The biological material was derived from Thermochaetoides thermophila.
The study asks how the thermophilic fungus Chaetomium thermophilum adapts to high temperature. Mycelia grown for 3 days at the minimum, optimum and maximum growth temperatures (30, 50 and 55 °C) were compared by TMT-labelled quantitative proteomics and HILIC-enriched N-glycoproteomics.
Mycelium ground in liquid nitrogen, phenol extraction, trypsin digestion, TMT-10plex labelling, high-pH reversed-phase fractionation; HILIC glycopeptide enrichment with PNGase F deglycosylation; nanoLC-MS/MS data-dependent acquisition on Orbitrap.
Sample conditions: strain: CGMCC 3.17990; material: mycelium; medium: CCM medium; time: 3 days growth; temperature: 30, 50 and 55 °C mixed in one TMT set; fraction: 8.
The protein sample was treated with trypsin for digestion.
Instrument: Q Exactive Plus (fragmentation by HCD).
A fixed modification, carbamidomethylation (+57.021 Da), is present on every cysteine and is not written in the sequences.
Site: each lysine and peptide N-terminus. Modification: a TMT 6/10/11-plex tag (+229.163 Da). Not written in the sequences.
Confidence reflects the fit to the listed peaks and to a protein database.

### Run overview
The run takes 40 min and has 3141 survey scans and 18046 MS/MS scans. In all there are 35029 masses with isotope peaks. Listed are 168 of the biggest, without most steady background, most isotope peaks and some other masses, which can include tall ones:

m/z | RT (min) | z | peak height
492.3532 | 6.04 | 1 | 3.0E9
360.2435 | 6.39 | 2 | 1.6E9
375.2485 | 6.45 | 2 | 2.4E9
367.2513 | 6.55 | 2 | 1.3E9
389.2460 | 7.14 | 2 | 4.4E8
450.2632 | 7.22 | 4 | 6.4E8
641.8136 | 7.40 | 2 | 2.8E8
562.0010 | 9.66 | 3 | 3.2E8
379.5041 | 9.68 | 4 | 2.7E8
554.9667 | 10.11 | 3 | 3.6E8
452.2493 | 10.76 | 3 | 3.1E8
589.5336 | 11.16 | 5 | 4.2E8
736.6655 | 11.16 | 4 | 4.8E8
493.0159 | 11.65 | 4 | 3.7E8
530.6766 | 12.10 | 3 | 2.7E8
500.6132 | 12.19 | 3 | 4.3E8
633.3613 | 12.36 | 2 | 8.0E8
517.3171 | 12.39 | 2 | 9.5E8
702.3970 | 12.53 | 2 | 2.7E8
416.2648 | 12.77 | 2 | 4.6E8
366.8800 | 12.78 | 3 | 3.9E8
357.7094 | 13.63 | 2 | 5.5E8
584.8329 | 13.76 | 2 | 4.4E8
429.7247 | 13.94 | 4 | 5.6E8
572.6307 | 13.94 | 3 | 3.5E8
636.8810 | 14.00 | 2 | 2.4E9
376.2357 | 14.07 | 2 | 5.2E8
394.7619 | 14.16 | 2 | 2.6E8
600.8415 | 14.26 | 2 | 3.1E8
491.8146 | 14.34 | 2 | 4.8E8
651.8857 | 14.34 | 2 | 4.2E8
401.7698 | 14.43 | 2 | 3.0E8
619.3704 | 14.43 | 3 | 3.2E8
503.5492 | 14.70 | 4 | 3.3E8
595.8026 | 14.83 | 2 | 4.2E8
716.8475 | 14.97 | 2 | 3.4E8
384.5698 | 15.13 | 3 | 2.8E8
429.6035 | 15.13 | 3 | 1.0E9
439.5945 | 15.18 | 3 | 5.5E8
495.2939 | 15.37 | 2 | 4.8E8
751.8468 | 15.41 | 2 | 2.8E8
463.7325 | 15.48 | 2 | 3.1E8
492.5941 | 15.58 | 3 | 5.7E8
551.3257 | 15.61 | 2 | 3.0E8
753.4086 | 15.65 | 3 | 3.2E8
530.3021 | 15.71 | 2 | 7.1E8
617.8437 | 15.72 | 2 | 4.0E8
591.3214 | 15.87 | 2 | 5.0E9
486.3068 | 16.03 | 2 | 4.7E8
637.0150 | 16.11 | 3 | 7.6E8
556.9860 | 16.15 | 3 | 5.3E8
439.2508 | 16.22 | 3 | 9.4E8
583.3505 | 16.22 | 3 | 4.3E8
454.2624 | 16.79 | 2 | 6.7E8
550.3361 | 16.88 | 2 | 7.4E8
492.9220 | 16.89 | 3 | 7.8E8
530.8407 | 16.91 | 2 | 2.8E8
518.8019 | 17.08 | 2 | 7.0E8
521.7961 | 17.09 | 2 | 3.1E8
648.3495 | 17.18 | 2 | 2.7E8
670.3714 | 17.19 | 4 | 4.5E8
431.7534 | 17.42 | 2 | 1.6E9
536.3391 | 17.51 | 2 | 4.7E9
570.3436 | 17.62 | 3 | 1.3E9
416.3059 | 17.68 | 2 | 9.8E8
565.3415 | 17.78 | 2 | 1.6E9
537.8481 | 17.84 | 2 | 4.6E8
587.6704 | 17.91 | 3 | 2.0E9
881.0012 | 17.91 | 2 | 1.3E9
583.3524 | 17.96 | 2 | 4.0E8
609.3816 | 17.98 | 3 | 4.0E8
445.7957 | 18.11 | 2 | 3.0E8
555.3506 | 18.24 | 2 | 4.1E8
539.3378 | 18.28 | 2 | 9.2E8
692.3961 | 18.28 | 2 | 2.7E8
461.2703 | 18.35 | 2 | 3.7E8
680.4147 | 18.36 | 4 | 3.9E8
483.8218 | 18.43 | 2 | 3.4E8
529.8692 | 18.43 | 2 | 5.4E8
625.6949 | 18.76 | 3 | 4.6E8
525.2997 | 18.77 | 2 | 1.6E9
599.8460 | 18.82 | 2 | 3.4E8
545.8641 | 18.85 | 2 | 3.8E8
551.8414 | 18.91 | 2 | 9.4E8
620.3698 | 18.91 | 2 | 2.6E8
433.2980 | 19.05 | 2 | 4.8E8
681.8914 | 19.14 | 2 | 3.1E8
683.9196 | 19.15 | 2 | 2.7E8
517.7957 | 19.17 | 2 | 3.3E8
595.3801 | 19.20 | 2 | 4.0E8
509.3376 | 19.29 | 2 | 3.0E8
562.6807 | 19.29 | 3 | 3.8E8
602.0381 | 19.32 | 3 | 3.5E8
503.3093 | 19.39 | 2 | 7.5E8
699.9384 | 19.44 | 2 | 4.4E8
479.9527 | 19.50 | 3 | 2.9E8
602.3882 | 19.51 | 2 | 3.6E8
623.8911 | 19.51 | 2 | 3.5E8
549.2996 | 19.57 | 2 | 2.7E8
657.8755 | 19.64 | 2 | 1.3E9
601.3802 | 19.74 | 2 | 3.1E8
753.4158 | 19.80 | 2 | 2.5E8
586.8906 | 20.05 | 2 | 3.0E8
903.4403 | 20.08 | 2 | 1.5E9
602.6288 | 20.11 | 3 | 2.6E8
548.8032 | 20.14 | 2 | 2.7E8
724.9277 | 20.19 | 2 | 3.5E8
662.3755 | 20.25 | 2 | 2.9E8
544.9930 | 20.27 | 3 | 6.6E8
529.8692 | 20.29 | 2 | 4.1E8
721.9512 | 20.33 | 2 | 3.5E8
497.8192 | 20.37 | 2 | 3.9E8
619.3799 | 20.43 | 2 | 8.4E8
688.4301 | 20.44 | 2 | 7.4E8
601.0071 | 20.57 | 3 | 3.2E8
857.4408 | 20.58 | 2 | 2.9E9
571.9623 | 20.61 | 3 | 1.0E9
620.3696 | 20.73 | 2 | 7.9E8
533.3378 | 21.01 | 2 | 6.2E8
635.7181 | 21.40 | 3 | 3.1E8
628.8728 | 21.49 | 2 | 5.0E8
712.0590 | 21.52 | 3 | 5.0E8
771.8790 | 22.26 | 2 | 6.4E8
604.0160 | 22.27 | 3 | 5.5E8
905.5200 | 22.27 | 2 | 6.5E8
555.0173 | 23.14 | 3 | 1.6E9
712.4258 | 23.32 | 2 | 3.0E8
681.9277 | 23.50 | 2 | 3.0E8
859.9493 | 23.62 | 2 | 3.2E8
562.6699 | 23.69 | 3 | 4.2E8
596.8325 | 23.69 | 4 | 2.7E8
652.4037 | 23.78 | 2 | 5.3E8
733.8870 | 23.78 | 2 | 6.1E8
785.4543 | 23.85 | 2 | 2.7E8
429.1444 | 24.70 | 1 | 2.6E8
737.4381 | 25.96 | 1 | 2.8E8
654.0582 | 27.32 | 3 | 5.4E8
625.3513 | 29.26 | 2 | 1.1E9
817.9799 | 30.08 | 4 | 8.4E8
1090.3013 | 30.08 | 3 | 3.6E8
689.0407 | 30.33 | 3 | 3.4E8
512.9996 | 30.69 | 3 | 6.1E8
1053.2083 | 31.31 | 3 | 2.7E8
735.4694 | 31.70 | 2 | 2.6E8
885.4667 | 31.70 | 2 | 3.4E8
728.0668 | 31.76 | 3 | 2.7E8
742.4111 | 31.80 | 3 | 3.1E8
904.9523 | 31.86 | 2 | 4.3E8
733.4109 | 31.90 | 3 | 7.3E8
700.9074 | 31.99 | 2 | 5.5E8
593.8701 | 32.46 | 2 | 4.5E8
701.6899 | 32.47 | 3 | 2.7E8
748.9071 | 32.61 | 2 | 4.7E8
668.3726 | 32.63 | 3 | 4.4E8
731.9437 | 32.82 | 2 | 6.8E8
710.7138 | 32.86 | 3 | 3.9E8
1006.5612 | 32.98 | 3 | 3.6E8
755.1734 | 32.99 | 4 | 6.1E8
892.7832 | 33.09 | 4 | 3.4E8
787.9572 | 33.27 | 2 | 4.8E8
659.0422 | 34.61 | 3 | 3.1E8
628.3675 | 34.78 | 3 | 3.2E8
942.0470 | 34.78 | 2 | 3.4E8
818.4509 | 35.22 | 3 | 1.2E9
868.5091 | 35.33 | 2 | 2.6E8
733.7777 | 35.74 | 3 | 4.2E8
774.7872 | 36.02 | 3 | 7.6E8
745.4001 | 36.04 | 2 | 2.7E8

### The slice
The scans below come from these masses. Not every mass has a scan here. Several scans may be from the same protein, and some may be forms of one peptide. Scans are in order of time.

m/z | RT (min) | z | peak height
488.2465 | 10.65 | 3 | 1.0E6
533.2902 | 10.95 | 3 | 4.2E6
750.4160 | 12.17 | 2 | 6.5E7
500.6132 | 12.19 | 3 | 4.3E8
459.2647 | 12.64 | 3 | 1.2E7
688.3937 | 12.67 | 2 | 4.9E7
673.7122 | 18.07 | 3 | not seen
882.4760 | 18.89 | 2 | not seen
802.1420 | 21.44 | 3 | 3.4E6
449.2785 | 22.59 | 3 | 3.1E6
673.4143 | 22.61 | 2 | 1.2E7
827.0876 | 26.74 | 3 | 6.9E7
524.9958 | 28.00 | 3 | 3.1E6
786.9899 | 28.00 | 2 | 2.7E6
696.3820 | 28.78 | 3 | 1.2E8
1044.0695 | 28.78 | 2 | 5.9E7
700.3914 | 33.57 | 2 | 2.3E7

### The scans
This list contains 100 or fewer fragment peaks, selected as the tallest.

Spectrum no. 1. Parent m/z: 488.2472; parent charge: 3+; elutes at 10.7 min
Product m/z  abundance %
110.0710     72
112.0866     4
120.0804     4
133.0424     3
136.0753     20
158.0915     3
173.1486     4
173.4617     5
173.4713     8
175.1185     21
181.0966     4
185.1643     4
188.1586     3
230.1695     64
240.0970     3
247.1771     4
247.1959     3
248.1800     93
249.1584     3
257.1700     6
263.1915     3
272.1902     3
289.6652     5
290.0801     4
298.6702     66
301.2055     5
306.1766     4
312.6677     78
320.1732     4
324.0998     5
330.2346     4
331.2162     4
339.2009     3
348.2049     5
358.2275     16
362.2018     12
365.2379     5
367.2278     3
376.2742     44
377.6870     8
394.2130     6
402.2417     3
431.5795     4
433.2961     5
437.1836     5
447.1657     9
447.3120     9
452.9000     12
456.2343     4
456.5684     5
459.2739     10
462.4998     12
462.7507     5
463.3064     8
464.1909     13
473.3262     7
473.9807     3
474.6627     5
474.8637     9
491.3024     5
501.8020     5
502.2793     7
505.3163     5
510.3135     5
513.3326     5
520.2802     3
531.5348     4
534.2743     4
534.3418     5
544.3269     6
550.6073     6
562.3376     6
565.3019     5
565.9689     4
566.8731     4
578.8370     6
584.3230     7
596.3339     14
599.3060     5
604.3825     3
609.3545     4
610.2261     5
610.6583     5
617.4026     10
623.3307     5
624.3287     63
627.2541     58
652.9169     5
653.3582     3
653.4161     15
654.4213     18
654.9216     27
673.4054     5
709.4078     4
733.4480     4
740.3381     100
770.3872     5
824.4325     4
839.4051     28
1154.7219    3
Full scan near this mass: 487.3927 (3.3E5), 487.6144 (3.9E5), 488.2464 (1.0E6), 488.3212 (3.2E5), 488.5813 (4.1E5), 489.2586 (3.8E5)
Shortlist: {"QEHVLYCER": "high"}
From: Pre-mRNA-splicing factor (CTHT_0071530, G0SFN9, Chaetomium thermophilum)
Peak assignments: 740.3381 y5+; 312.6677 b3++; 110.0710 immonium H; 230.1695 whole tag; 624.3287 b3+; 627.2541 y4+; 839.4051 y6+; 175.1185 y1+; 136.0753 immonium Y; 358.2275 b1+; 596.3339 a3+; 464.1909 y3+; 362.2018 b4++; 459.2739 a2+; 447.1657 y3-NH3+; 610.2261 y4-NH3+; 324.0998 int YC; 437.1836 int LYC; 290.0801 int CE; 330.2346 a1+; 112.0866 immonium R-NH3; 158.0915 y1-NH3+; 133.0424 immonium C(cam)

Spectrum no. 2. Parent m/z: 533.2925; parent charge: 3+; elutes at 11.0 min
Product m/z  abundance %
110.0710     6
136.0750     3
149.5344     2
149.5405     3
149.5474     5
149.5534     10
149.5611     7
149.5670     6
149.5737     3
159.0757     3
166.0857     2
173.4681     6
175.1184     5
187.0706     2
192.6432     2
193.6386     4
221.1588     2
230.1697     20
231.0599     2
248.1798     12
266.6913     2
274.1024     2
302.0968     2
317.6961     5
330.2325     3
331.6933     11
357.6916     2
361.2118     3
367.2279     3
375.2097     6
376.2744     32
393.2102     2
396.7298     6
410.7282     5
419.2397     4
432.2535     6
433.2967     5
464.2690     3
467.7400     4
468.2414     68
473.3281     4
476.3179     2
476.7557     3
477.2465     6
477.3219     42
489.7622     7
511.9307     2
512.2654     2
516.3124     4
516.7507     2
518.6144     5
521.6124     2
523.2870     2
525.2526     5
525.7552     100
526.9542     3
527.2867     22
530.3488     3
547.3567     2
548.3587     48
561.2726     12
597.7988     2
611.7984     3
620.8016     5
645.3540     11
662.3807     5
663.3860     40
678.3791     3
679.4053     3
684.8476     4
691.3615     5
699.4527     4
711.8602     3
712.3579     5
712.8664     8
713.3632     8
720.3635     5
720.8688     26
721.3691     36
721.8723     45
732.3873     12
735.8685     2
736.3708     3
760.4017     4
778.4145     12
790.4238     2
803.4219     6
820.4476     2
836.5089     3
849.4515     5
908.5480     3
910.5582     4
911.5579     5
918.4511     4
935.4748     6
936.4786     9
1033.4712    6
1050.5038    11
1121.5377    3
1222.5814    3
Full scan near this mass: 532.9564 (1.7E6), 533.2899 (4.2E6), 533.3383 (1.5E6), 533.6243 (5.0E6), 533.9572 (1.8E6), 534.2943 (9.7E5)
Shortlist: {"RFESADDATK": "high"}
From: Pre-mRNA-splicing factor (CTHT_0071530, G0SFN9, Chaetomium thermophilum)
Peak assignments: 525.7552 b7++; 468.2414 b6++; 548.3587 y3+; 477.3219 y2+; 663.3860 y4+; 376.2744 y1+; 527.2867 precursor-H2O+++; 230.1697 whole tag; 778.4145 y5+; 561.2726 b8++; 732.3873 b4-NH3+; 645.3540 b3-NH3+; 331.6933 b3++; 1050.5038 b7+; 936.4786 y7+; 935.4748 b6+; 375.2097 b4++; 1033.4712 b7-NH3+; 803.4219 b5-NH3+; 662.3807 b3+; 849.4515 y6+; 410.7282 b5++; 918.4511 b6-NH3+; 193.6386 b1++; 760.4017 y5-H2O+; 516.3124 b2-NH3+; 530.3488 y3-H2O+; 611.7984 b9++; 1121.5377 b8+; 1222.5814 b9+; 159.0757 int SA; 231.0599 int DD; 516.7507 b7-H2O++; 187.0706 int AD; 597.7988 y9-H2O++; 274.1024 int SAD; 302.0968 int ADD; 820.4476 b5+

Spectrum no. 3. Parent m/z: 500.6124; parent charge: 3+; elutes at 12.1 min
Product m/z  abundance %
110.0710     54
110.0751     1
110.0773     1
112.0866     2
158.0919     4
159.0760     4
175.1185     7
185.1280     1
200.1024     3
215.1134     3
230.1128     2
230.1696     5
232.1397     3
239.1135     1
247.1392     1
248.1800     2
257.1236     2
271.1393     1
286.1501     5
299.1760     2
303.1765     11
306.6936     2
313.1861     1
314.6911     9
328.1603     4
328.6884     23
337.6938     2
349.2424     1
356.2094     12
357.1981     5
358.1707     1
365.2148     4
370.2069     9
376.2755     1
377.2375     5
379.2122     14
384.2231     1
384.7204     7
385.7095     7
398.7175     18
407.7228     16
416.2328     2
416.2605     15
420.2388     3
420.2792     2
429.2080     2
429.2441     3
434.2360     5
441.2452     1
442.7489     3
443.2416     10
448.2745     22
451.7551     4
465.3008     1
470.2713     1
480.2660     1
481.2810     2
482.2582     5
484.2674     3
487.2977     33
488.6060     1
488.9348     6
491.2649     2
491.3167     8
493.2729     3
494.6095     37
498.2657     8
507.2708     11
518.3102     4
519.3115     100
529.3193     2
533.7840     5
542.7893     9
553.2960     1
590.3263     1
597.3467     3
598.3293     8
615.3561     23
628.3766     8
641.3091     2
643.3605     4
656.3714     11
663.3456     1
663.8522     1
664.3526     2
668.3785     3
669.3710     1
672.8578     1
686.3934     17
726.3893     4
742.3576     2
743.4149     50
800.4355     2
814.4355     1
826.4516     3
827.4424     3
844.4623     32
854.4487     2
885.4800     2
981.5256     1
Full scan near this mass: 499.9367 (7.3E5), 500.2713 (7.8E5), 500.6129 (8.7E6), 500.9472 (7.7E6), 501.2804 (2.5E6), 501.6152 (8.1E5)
Shortlist: {"FAAHTGAQAIAGR": "high"}
From: Small ribosomal subunit protein uS2 (RPS0, G0RYF9, Chaetomium thermophilum)
Peak assignments: 519.3115 b3+; 110.0710 immonium H; 743.4149 y8+; 494.6095 precursor-H2O+++; 487.2977 y5+; 844.4623 y9+; 328.6884 b4++; 615.3561 y6+; 448.2745 b2+; 398.7175 b6-H2O++; 686.3934 y7+; 407.7228 b6++; 416.2605 y4+; 379.2122 b5++; 656.3714 b4+; 507.2708 b8++; 303.1765 y3+; 443.2416 b7++; 370.2069 b5-H2O++; 542.7893 b9++; 498.2657 b8-H2O++; 491.3167 a3+; 628.3766 a4+; 598.3293 y6-NH3+; 175.1185 y1+; 230.1696 whole tag; 533.7840 b9-H2O++; 482.2582 y10-H2O++; 434.2360 b7-H2O++; 377.2375 b1+; 286.1501 y3-NH3+; 328.1603 int GAQA; 159.0760 int TG; 158.0919 y1-NH3+; 726.3893 y8-NH3+; 826.4516 y9-H2O+; 232.1397 y2+; 827.4424 y9-NH3+; 215.1134 y2-NH3+; 200.1024 int AQ; 257.1236 int GAQ; 420.2792 a2+; 491.2649 y10++; 112.0866 immonium R-NH3; 230.1128 int TGA; 885.4800 b7+; 981.5256 y10+; 271.1393 int AQA; 669.3710 y7-NH3+; 358.1707 int TGAQ; 590.3263 b10-H2O++; 349.2424 a1+; 814.4355 b6+; 185.1280 int AI; 553.2960 y12-H2O++; 313.1861 int QAI; 239.1135 int HT; 384.2231 int AQAI; 470.2713 y5-NH3+

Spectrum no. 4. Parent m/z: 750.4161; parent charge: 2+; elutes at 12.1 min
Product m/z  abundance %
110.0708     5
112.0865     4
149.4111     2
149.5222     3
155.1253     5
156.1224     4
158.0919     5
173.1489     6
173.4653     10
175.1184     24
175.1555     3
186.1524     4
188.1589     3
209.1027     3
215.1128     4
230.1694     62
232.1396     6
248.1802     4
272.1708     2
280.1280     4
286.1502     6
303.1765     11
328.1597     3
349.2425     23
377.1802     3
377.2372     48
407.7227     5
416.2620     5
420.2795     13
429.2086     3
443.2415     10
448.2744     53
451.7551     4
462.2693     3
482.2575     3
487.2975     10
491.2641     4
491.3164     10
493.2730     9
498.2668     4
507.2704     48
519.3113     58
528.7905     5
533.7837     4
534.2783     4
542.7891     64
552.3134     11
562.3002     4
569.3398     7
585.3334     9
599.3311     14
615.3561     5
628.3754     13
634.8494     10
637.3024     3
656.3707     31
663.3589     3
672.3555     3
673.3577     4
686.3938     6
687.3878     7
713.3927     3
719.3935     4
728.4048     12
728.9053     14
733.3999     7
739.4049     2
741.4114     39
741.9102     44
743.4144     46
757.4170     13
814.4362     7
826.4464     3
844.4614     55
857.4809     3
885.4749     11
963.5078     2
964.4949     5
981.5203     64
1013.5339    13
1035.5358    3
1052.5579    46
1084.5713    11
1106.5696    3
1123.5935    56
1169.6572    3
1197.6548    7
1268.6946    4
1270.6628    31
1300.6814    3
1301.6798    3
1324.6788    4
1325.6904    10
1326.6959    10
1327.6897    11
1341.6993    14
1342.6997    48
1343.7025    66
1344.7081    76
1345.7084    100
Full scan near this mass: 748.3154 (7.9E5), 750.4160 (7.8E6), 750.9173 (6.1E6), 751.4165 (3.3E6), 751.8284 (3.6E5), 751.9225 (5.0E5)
The same neutral mass as scan 3, in a different charge state and at about the same time. Recurring here: that scan's y4+, y5+, y6+, y7+, y8+, y9+, y10+ and y10++.
Shortlist: {"FAAHTGAQAIAGR": "high"}
From: Small ribosomal subunit protein uS2 (RPS0, G0RYF9, Chaetomium thermophilum)
Peak assignments: 981.5203 y10+; 542.7891 b9++; 230.1694 whole tag; 519.3113 b3+; 1123.5935 y12+; 844.4614 y9+; 448.2744 b2+; 377.2372 b1+; 507.2704 b8++; 743.4144 y8+; 1052.5579 y11+; 741.9102 precursor-H2O++ isotope; 741.4114 precursor-H2O++; 656.3707 b4+; 175.1184 y1+; 349.2425 a1+; 599.3311 b10++; 757.4170 b5+; 628.3754 a4+; 420.2795 a2+; 1013.5339 b8+; 1084.5713 b9+; 303.1765 y3+; 885.4749 b7+; 443.2415 b7++; 491.3164 a3+; 634.8494 b11++; 487.2975 y5+; 1197.6548 b10+; 814.4362 b6+; 686.3938 y7+; 232.1396 y2+; 286.1502 y3-NH3+; 615.3561 y6+; 158.0919 y1-NH3+; 416.2620 y4+; 407.7227 b6++; 964.4949 y10-NH3+; 110.0708 immonium H; 1268.6946 b11+; 534.2783 b9-NH3++; 491.2641 y10++; 533.7837 b9-H2O++; 112.0865 immonium R-NH3; 562.3002 y12++; 215.1128 y2-NH3+; 498.2668 b8-H2O++; 209.1027 int AH; 328.1597 int GAQA; 1106.5696 y12-NH3+; 1169.6572 a10+; 1035.5358 y11-NH3+; 826.4464 y9-H2O+; 482.2575 y10-H2O++; 663.3589 b12++; 857.4809 a7+; 963.5078 y10-H2O+; 739.4049 b5-H2O+

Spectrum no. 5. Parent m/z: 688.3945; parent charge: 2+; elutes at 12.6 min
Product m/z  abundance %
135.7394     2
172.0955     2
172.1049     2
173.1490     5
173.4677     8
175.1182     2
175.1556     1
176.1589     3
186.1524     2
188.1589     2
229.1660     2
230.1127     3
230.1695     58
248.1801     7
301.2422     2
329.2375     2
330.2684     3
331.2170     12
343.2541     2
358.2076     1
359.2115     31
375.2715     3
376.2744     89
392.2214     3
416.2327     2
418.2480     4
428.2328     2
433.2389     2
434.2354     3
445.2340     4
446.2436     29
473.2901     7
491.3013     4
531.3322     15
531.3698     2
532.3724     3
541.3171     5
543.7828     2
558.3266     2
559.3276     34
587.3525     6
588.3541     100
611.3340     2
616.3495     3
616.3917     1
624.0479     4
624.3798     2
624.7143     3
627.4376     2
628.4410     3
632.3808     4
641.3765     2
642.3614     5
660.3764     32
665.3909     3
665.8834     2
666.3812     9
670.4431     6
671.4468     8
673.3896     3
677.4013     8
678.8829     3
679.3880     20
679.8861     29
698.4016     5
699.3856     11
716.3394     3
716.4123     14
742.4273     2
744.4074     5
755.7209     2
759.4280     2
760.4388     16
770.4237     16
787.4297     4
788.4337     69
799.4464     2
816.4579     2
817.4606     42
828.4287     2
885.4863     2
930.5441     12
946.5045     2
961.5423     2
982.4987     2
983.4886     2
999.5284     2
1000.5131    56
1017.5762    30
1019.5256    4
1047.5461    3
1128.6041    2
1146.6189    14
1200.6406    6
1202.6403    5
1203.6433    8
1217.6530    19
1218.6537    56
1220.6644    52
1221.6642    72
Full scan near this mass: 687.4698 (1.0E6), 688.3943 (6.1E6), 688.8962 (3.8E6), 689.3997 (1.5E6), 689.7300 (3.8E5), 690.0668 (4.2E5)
Shortlist: {"ESITQPDK": "high"}
From: Acetyl-coenzyme A synthetase (CTHT_0004420, G0RZW2, Chaetomium thermophilum)
Peak assignments: 588.3541 y3+; 376.2744 y1+; 788.4337 b5+; 230.1695 whole tag; 1000.5131 b7+; 817.4606 y5+; 559.3276 b3+; 660.3764 b4+; 359.2115 b1+; 1017.5762 y7+; 446.2436 b2+; 679.8861 precursor-NH3++; 679.3880 precursor-H2O++; 760.4388 a5+; 770.4237 b5-H2O+; 531.3322 a3+; 716.4123 y4+; 930.5441 y6+; 331.2170 a1+; 699.3856 y4-NH3+; 473.2901 y2-H2O+; 642.3614 b4-H2O+; 698.4016 y4-H2O+; 541.3171 b3-H2O+; 418.2480 a2+; 491.3013 y2+; 632.3808 a4+; 230.1127 int TQ; 983.4886 b7-NH3+; 982.4987 b7-H2O+; 799.4464 y5-H2O+; 428.2328 b2-H2O+; 885.4863 b6+

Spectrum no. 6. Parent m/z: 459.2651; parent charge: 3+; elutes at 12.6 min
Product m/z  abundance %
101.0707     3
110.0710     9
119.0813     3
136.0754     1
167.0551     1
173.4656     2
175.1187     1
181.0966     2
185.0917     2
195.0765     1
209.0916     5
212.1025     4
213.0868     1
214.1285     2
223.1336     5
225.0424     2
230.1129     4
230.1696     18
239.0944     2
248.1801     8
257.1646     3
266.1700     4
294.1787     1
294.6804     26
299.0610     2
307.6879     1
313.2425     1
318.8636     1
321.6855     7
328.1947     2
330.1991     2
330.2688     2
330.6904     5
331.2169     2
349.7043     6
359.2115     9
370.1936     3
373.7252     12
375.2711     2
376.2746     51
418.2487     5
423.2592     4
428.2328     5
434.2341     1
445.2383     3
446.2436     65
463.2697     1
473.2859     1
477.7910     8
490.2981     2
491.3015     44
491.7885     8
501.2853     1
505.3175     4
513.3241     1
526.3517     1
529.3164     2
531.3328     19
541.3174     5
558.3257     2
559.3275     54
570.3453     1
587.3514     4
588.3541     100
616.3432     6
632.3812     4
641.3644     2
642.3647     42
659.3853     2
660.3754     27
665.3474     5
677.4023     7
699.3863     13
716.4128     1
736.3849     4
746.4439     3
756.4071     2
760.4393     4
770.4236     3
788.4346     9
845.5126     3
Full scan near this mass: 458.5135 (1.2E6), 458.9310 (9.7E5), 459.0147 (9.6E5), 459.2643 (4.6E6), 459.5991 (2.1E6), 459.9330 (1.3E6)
The same neutral mass as scan 5, in a different charge state and at about the same time. The peaks in common include scan 5's b2+, b3+, b4+, b5+, y1+, y2+, y3+ and y4+.
Shortlist: {"ESITQPDK": "high"}
From: Acetyl-coenzyme A synthetase (CTHT_0004420, G0RZW2, Chaetomium thermophilum)
Peak assignments: 588.3541 y3+; 446.2436 b2+; 559.3275 b3+; 376.2746 y1+; 491.3015 y2+; 642.3647 b4-H2O+; 660.3754 b4+; 294.6804 y3++; 531.3328 a3+; 230.1696 whole tag; 699.3863 y4-NH3+; 359.2115 b1+; 788.4346 b5+; 349.7043 y4-H2O++; 418.2487 a2+; 541.3174 b3-H2O+; 428.2328 b2-H2O+; 760.4393 a5+; 230.1129 int TQ; 212.1025 int TQ-H2O; 632.3812 a4+; 770.4236 b5-H2O+; 101.0707 immonium Q; 185.0917 int PD-CO; 331.2169 a1+; 716.4128 y4+; 213.0868 int PD; 570.3453 y3-H2O+; 473.2859 y2-H2O+

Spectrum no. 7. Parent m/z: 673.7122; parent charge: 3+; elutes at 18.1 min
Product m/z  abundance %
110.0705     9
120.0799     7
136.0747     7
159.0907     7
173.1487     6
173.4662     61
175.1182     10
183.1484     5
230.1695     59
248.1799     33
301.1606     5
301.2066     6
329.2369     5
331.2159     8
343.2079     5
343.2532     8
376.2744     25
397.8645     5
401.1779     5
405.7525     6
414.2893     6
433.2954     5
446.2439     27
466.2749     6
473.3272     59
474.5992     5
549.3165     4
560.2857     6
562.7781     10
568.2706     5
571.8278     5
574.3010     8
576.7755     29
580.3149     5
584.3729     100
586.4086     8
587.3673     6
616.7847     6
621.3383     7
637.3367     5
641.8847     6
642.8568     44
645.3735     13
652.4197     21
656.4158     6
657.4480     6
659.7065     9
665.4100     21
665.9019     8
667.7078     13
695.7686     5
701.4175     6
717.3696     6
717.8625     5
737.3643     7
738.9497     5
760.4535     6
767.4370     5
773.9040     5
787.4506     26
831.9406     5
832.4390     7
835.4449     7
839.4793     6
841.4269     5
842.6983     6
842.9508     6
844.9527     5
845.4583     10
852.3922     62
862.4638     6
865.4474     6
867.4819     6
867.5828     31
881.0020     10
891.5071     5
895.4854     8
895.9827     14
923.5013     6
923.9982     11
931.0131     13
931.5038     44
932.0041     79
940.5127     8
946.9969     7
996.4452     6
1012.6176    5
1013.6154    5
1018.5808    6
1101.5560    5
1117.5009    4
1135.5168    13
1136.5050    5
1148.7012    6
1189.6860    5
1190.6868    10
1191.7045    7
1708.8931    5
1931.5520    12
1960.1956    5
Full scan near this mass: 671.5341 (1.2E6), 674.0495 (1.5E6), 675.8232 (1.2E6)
Shortlist: {"TDQYDGSRPLALPK": "high"}
From: Pre-mRNA-splicing factor (CTHT_0071530, G0SFN9, Chaetomium thermophilum)
Peak assignments: 584.3729 y9++; 852.3922 b5+; 230.1695 whole tag; 473.3272 y2+; 867.5828 y6+; 576.7755 b8++; 446.2439 b2+; 787.4506 y12++; 376.2744 y1+; 1135.5168 b8-NH3+; 667.7078 precursor-H2O+++; 574.3010 b3+; 331.2159 b1+; 586.4086 y3+; 136.0747 immonium Y; 737.3643 b4+; 996.4452 b7+; 641.8847 y10++; 657.4480 y4+; 616.7847 b9-NH3++; 301.1606 int GSR; 844.9527 y13++; 773.9040 b12++

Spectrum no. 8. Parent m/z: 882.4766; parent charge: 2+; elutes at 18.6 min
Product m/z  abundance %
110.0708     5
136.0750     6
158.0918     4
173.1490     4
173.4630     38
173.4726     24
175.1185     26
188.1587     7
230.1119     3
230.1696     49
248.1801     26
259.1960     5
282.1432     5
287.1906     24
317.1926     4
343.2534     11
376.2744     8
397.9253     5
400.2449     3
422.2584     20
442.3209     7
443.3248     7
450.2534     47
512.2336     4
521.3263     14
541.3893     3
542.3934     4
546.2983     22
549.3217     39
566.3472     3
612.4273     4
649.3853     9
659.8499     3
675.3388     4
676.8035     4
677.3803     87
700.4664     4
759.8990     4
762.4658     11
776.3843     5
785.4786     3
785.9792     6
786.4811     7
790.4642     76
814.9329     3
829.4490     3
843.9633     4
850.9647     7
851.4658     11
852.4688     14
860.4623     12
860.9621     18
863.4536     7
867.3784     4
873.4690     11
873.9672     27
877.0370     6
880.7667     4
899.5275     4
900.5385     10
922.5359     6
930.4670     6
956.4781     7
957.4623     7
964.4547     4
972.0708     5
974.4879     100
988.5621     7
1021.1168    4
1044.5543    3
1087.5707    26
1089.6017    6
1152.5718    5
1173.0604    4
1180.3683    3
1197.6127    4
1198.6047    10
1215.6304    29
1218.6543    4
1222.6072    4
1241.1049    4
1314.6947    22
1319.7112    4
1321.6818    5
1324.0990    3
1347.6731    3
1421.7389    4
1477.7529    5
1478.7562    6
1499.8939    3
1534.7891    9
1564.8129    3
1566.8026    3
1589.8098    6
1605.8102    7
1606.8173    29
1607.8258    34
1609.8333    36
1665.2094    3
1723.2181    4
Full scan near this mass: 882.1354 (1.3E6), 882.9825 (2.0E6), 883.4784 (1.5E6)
Shortlist: {"GYVQLPTTETQAAR": "high"}
From: Protein transport protein SFT2 (CTHT_0009930, G0S0G4, Chaetomium thermophilum)
Peak assignments: 974.4879 y9+; 677.3803 b4+; 790.4642 b5+; 230.1696 whole tag; 450.2534 b2+; 549.3217 b3+; 1215.6304 y11+; 873.9672 precursor-NH3++; 175.1185 y1+; 1087.5707 y10+; 287.1906 b1+; 546.2983 y5+; 1314.6947 y12+; 422.2584 a2+; 521.3263 a3+; 762.4658 a5+; 873.4690 precursor-H2O++; 1198.6047 y11-NH3+; 649.3853 a4+; 988.5621 b7+; 956.4781 y9-H2O+; 957.4623 y9-NH3+; 136.0750 immonium Y; 1089.6017 b8+; 1478.7562 y13+ isotope; 776.3843 y7+; 259.1960 a1+; 1477.7529 y13+; 1218.6543 b9+; 1197.6127 y11-H2O+; 158.0918 y1-NH3+; 1319.7112 b10+; 675.3388 y6+; 317.1926 y3+; 230.1119 int TQ

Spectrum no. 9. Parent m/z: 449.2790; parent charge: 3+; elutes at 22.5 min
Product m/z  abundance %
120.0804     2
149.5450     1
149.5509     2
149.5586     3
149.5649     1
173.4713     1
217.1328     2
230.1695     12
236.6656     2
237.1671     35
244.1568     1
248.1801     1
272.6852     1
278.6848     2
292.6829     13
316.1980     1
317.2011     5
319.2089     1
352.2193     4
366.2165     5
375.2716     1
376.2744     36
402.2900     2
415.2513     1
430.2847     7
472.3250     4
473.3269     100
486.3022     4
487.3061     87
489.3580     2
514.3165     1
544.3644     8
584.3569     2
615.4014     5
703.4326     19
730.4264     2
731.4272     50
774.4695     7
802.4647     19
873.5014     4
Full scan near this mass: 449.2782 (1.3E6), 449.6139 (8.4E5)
Shortlist: {"SIGPFAAPK": "high"}
From: Acetyl-coenzyme A synthetase (CTHT_0004420, G0RZW2, Chaetomium thermophilum)
Peak assignments: 473.3269 y2+; 487.3061 b3+; 731.4272 b5+; 376.2744 y1+; 237.1671 y2++; 802.4647 b6+; 703.4326 a5+; 230.1695 whole tag; 544.3644 y3+; 430.2847 b2+; 774.4695 a6+; 317.2011 b1+; 615.4014 y4+; 873.5014 b7+; 402.2900 a2+; 584.3569 b4+; 120.0804 immonium F; 272.6852 y3++

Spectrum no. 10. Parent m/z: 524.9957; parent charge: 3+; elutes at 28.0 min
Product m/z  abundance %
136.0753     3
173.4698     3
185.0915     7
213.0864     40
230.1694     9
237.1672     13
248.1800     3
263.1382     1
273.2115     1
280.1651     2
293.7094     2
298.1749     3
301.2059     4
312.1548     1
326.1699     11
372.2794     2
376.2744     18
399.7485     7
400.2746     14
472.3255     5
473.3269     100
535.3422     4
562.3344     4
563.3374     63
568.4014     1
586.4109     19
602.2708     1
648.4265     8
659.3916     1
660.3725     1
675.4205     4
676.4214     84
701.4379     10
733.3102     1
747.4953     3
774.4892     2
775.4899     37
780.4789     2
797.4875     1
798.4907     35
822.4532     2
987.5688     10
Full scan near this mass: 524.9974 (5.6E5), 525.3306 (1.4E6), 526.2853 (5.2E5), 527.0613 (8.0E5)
Shortlist: {"AVYIVPDLPK": "high"}
From: Acetyl-coenzyme A synthetase (CTHT_0004420, G0RZW2, Chaetomium thermophilum)
Peak assignments: 473.3269 y2+; 676.4214 b4+; 563.3374 b3+; 213.0864 int PD; 775.4899 b5+; 798.4907 y5+; 586.4109 y3+; 376.2744 y1+; 400.2746 b2+; 237.1672 y2++; 326.1699 int PDL; 701.4379 y4+; 987.5688 b7+; 230.1694 whole tag; 648.4265 a4+; 185.0915 int PD-CO; 399.7485 y5++; 301.2059 b1+; 535.3422 a3+; 747.4953 a5+; 136.0753 immonium Y; 780.4789 y5-H2O+; 372.2794 a2+; 293.7094 y3++; 568.4014 y3-H2O+; 312.1548 int VPD; 273.2115 a1+; 263.1382 int VY

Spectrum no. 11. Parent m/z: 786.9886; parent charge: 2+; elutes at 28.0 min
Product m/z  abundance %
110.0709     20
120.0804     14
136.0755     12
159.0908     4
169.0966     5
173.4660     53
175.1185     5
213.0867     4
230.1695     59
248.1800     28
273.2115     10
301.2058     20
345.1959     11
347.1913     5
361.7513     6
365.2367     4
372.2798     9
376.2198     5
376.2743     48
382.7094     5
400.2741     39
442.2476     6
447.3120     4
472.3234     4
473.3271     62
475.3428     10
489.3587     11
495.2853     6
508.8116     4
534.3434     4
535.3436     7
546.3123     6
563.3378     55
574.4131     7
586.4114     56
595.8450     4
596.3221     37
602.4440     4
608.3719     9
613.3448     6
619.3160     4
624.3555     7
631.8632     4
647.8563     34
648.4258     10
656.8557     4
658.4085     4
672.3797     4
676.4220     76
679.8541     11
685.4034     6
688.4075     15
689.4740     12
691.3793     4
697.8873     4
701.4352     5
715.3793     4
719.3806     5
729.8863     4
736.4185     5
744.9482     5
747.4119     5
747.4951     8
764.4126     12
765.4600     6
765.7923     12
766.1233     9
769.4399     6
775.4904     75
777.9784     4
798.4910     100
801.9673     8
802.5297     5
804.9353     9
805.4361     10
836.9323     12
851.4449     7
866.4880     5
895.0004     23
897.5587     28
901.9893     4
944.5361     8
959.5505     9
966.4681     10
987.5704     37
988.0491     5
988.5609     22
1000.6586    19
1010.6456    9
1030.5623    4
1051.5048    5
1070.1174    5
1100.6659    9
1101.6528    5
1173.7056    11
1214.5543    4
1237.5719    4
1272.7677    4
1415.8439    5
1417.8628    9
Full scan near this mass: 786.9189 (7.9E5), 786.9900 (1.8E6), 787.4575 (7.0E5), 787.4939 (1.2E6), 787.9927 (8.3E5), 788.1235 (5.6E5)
The same neutral mass as scan 10, in a different charge state and at about the same time. The peaks in common include scan 10's b4+, b5+, b7+, y1+, y2+, y3+, y4+ and y5+.
Shortlist: {"AVYIVPDLPK": "high"}
From: Acetyl-coenzyme A synthetase (CTHT_0004420, G0RZW2, Chaetomium thermophilum)
Peak assignments: 798.4910 y5+; 676.4220 b4+; 775.4904 b5+; 473.3271 y2+; 230.1695 whole tag; 586.4114 y3+; 563.3378 b3+; 376.2743 y1+; 400.2741 b2+; 987.5704 b7+; 897.5587 y6+; 301.2058 b1+; 136.0755 immonium Y; 1173.7056 y8+; 273.2115 a1+; 648.4258 a4+; 372.2798 a2+; 1010.6456 y7+; 747.4951 a5+; 535.3436 a3+; 376.2198 int VYI; 701.4352 y4+; 213.0867 int PD; 1272.7677 y9+; 658.4085 b4-H2O+; 777.9784 precursor-H2O++
Probably co-isolated: DPPGPASDTTSVGENIIFRPSVNWK (4+), giving 442.2476 b2+; 596.3221 b4+; 764.4126 b6+; 851.4449 b7+; 959.5505 y6+; 966.4681 b8+

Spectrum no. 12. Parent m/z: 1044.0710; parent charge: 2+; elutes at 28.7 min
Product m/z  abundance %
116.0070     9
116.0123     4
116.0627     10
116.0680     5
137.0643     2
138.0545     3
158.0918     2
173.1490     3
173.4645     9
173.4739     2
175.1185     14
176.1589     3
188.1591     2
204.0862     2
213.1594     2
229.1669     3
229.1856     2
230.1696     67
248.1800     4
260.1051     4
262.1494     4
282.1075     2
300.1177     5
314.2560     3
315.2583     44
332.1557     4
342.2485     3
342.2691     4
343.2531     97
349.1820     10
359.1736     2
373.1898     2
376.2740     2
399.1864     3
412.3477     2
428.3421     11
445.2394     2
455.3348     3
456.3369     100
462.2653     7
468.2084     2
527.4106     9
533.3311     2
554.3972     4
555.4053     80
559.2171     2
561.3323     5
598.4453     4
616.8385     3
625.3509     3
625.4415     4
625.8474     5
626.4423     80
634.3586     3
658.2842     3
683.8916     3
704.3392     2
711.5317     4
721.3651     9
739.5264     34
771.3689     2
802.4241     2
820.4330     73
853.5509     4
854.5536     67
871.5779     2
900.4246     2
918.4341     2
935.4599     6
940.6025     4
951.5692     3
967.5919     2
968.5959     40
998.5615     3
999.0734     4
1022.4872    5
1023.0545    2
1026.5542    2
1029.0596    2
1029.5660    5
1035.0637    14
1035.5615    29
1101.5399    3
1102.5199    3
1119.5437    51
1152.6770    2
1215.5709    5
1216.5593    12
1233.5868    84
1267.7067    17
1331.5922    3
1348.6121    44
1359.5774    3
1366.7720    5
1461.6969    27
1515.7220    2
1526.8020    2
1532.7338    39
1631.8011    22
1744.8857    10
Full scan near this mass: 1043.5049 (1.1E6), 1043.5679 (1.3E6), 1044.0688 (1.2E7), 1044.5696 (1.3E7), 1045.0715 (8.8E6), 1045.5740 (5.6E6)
Shortlist: {"IIVAIDNPSDVCVISSR": "high"}
From: Small ribosomal subunit protein uS2 (RPS0, G0RYF9, Chaetomium thermophilum)
Peak assignments: 456.3369 b2+; 343.2531 b1+; 1233.5868 y11+; 626.4423 b4+; 555.4053 b3+; 820.4330 y7+; 854.5536 b6+; 230.1696 whole tag; 1119.5437 y10+; 315.2583 a1+; 1348.6121 y12+; 968.5959 b7+; 1532.7338 y14+; 739.5264 b5+; 1035.5615 precursor-NH3++; 1461.6969 y13+; 1631.8011 y15+; 1267.7067 b10+; 1035.0637 precursor-H2O++; 175.1185 y1+; 1216.5593 y11-NH3+; 428.3421 a2+; 349.1820 y3+; 1744.8857 y16+; 721.3651 y6+; 527.4106 a3+; 462.2653 y4+; 935.4599 y8+; 1215.5709 y11-H2O+; 300.1177 int PSD; 561.3323 y5+; 1022.4872 y9+; 1366.7720 b11+; 598.4453 a4+; 262.1494 y2+; 711.5317 a5+; 940.6025 a7+; 260.1051 int VC; 332.1557 y3-NH3+; 1101.5399 y10-H2O+; 1331.5922 y12-NH3+; 1102.5199 y10-NH3+; 399.1864 int PSDV; 951.5692 b7-NH3+; 658.2842 int PSDVCV; 559.2171 int PSDVC; 918.4341 y8-NH3+; 445.2394 y4-NH3+; 704.3392 y6-NH3+; 282.1075 int PSD-H2O; 158.0918 y1-NH3+; 1526.8020 b12+; 802.4241 y7-H2O+; 1152.6770 b9+; 213.1594 int IV; 373.1898 int CVI; 359.1736 int VCV

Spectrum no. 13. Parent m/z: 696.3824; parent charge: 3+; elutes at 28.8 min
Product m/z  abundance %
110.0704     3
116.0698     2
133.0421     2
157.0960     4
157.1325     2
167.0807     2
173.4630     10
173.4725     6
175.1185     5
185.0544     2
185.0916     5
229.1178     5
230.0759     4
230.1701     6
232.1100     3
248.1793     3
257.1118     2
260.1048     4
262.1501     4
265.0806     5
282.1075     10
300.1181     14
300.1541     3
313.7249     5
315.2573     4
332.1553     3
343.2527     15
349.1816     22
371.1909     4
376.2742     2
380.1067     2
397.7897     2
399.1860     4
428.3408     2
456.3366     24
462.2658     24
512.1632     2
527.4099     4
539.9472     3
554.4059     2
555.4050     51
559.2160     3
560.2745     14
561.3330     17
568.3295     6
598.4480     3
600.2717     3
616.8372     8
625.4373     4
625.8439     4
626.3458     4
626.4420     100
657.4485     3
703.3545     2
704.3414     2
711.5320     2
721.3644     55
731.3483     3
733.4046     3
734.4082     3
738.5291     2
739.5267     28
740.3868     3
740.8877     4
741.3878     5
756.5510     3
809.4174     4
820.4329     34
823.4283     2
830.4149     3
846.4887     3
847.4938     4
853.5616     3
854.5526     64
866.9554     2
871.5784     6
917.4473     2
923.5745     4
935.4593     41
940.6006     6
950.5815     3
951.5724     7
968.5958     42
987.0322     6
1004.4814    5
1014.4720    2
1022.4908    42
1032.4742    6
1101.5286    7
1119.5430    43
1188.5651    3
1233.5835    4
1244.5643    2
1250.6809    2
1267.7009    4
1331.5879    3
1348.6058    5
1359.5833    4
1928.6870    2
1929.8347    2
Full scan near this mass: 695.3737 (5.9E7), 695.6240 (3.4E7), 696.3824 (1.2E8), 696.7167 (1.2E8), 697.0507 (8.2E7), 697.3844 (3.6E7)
Same neutral mass as scan 12, in a different charge state and at about the same time. Shared peaks include scan 12's y5+, y6+, y7+, y8+, y9+, y10+, y11+ and y12+.
Shortlist: {"IIVAIDNPSDVCVISSR": "high"}
From: Small ribosomal subunit protein uS2 (RPS0, G0RYF9, Chaetomium thermophilum)
Peak assignments: 626.4420 b4+; 854.5526 b6+; 721.3644 y6+; 555.4050 b3+; 1119.5430 y10+; 1022.4908 y9+; 968.5958 b7+; 935.4593 y8+; 820.4329 y7+; 739.5267 b5+; 462.2658 y4+; 456.3366 b2+; 349.1816 y3+; 561.3330 y5+; 343.2527 b1+; 300.1181 int PSD; 560.2745 y10++; 282.1075 int PSD-H2O; 1101.5286 y10-H2O+; 951.5724 b7-NH3+; 940.6006 a7+; 230.1701 whole tag; 1004.4814 y9-H2O+; 229.1178 int ID; 1348.6058 y12+; 175.1185 y1+; 185.0916 int PS; 262.1501 y2+; 230.0759 int DN; 157.0960 int PS-CO; 260.1048 int VC; 1233.5835 y11+; 527.4099 a3+; 315.2573 a1+; 1267.7009 b10+; 399.1860 int PSDV; 232.1100 int VC-CO; 598.4480 a4+; 1331.5879 y12-NH3+; 332.1553 y3-NH3+; 559.2160 int PSDVC; 731.3483 y13++; 950.5815 b7-H2O+; 300.1541 int AID; 1250.6809 b10-NH3+; 133.0421 immonium C(cam); 711.5320 a5+; 703.3545 y6-H2O+; 167.0807 int PS-H2O; 704.3414 y6-NH3+; 917.4473 y8-H2O+; 428.3408 a2+

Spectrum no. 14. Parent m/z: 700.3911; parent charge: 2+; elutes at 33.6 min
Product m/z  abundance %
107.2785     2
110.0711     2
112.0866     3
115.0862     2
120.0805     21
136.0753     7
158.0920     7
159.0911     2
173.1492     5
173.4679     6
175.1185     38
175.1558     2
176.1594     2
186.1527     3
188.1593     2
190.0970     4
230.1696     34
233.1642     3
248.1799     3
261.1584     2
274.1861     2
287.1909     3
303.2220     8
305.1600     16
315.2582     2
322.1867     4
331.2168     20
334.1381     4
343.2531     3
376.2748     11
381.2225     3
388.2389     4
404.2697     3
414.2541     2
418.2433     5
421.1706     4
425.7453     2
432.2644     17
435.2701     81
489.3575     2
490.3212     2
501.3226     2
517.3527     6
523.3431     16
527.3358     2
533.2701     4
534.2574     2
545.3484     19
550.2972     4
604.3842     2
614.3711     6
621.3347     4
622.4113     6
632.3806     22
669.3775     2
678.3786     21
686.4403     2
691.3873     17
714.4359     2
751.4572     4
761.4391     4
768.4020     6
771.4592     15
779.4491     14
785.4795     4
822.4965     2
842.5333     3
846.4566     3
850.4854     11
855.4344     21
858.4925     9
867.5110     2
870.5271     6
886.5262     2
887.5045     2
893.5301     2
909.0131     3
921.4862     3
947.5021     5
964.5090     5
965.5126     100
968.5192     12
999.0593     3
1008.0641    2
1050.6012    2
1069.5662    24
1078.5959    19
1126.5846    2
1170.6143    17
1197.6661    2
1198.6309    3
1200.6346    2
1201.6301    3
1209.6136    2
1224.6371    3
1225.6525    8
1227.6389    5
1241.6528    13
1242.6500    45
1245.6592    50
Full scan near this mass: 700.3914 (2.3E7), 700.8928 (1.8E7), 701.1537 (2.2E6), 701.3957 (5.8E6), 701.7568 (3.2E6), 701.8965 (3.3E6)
Shortlist: {"TTISFADLFR": "high"}
From: Endo-1,3(4)-beta-glucanase-like protein (CTHT_0052110, G0SDK5, Chaetomium thermophilum)
Peak assignments: 965.5126 b7+; 435.2701 y3+; 175.1185 y1+; 230.1696 whole tag; 1069.5662 y9+; 632.3806 b4+; 855.4344 y7+; 120.0805 immonium F; 331.2168 b1+; 1078.5959 b8+; 545.3484 b3+; 432.2644 b2+; 691.3873 precursor-H2O++; 305.1600 y2-NH3+; 779.4491 b5+; 968.5192 y8+; 850.4854 b6+; 303.2220 a1+; 158.0920 y1-NH3+; 614.3711 b4-H2O+; 768.4020 y6+; 517.3527 a3+; 947.5021 b7-H2O+; 418.2433 y3-NH3+; 550.2972 y4+; 761.4391 b5-H2O+; 621.3347 y5+; 322.1867 y2+; 421.1706 int SFAD; 334.1381 int FAD; 751.4572 a5+; 533.2701 y4-NH3+; 233.1642 int LF-CO; 404.2697 a2+; 112.0866 immonium R-NH3; 414.2541 b2-H2O+; 1050.6012 a8+; 261.1584 int LF; 527.3358 b3-H2O+; 604.3842 a4+

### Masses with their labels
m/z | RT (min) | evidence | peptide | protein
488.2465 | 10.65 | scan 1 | QEHVLYCER | Pre-mRNA-splicing factor (G0SFN9)
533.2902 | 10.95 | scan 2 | RFESADDATK | Pre-mRNA-splicing factor (G0SFN9)
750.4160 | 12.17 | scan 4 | FAAHTGAQAIAGR | RPS0
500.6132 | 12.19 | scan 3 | FAAHTGAQAIAGR | RPS0
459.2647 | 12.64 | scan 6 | ESITQPDK | Acetyl-coenzyme A synthetase (G0RZW2)
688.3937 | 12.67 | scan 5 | ESITQPDK | Acetyl-coenzyme A synthetase (G0RZW2)
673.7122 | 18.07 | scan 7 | TDQYDGSRPLALPK | Pre-mRNA-splicing factor (G0SFN9)
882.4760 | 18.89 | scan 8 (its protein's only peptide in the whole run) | GYVQLPTTETQAAR | Protein transport protein SFT2 (G0S0G4) (rests on one peptide)
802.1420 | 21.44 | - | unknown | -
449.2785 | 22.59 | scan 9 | SIGPFAAPK | Acetyl-coenzyme A synthetase (G0RZW2)
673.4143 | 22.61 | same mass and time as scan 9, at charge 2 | SIGPFAAPK | Acetyl-coenzyme A synthetase (G0RZW2)
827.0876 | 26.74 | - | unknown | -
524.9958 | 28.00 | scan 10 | AVYIVPDLPK | Acetyl-coenzyme A synthetase (G0RZW2)
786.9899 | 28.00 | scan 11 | AVYIVPDLPK | Acetyl-coenzyme A synthetase (G0RZW2)
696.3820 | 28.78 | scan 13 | IIVAIDNPSDVCVISSR | RPS0
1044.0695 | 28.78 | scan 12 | IIVAIDNPSDVCVISSR | RPS0
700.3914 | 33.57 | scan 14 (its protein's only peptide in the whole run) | TTISFADLFR | Endo-1,3(4)-beta-glucanase-like protein (G0SDK5) (rests on one peptide)

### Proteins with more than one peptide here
- Scans 1, 2 and 7: 3 peptides of Pre-mRNA-splicing factor (CTHT_0071530, G0SFN9, Chaetomium thermophilum). These scans cover residues 188-197, 225-233 and 422-435 of its 1416 residues.
- Scans 3, 4, 12 and 13: 2 peptides of Small ribosomal subunit protein uS2 (RPS0, G0RYF9, Chaetomium thermophilum). These scans cover residues 66-82 and 92-104 of its 285 residues.
- Scans 5, 6, 9, 10 and 11: 3 peptides of Acetyl-coenzyme A synthetase (CTHT_0004420, G0RZW2, Chaetomium thermophilum). These scans cover residues 414-421 and 969-987 of its 1034 residues.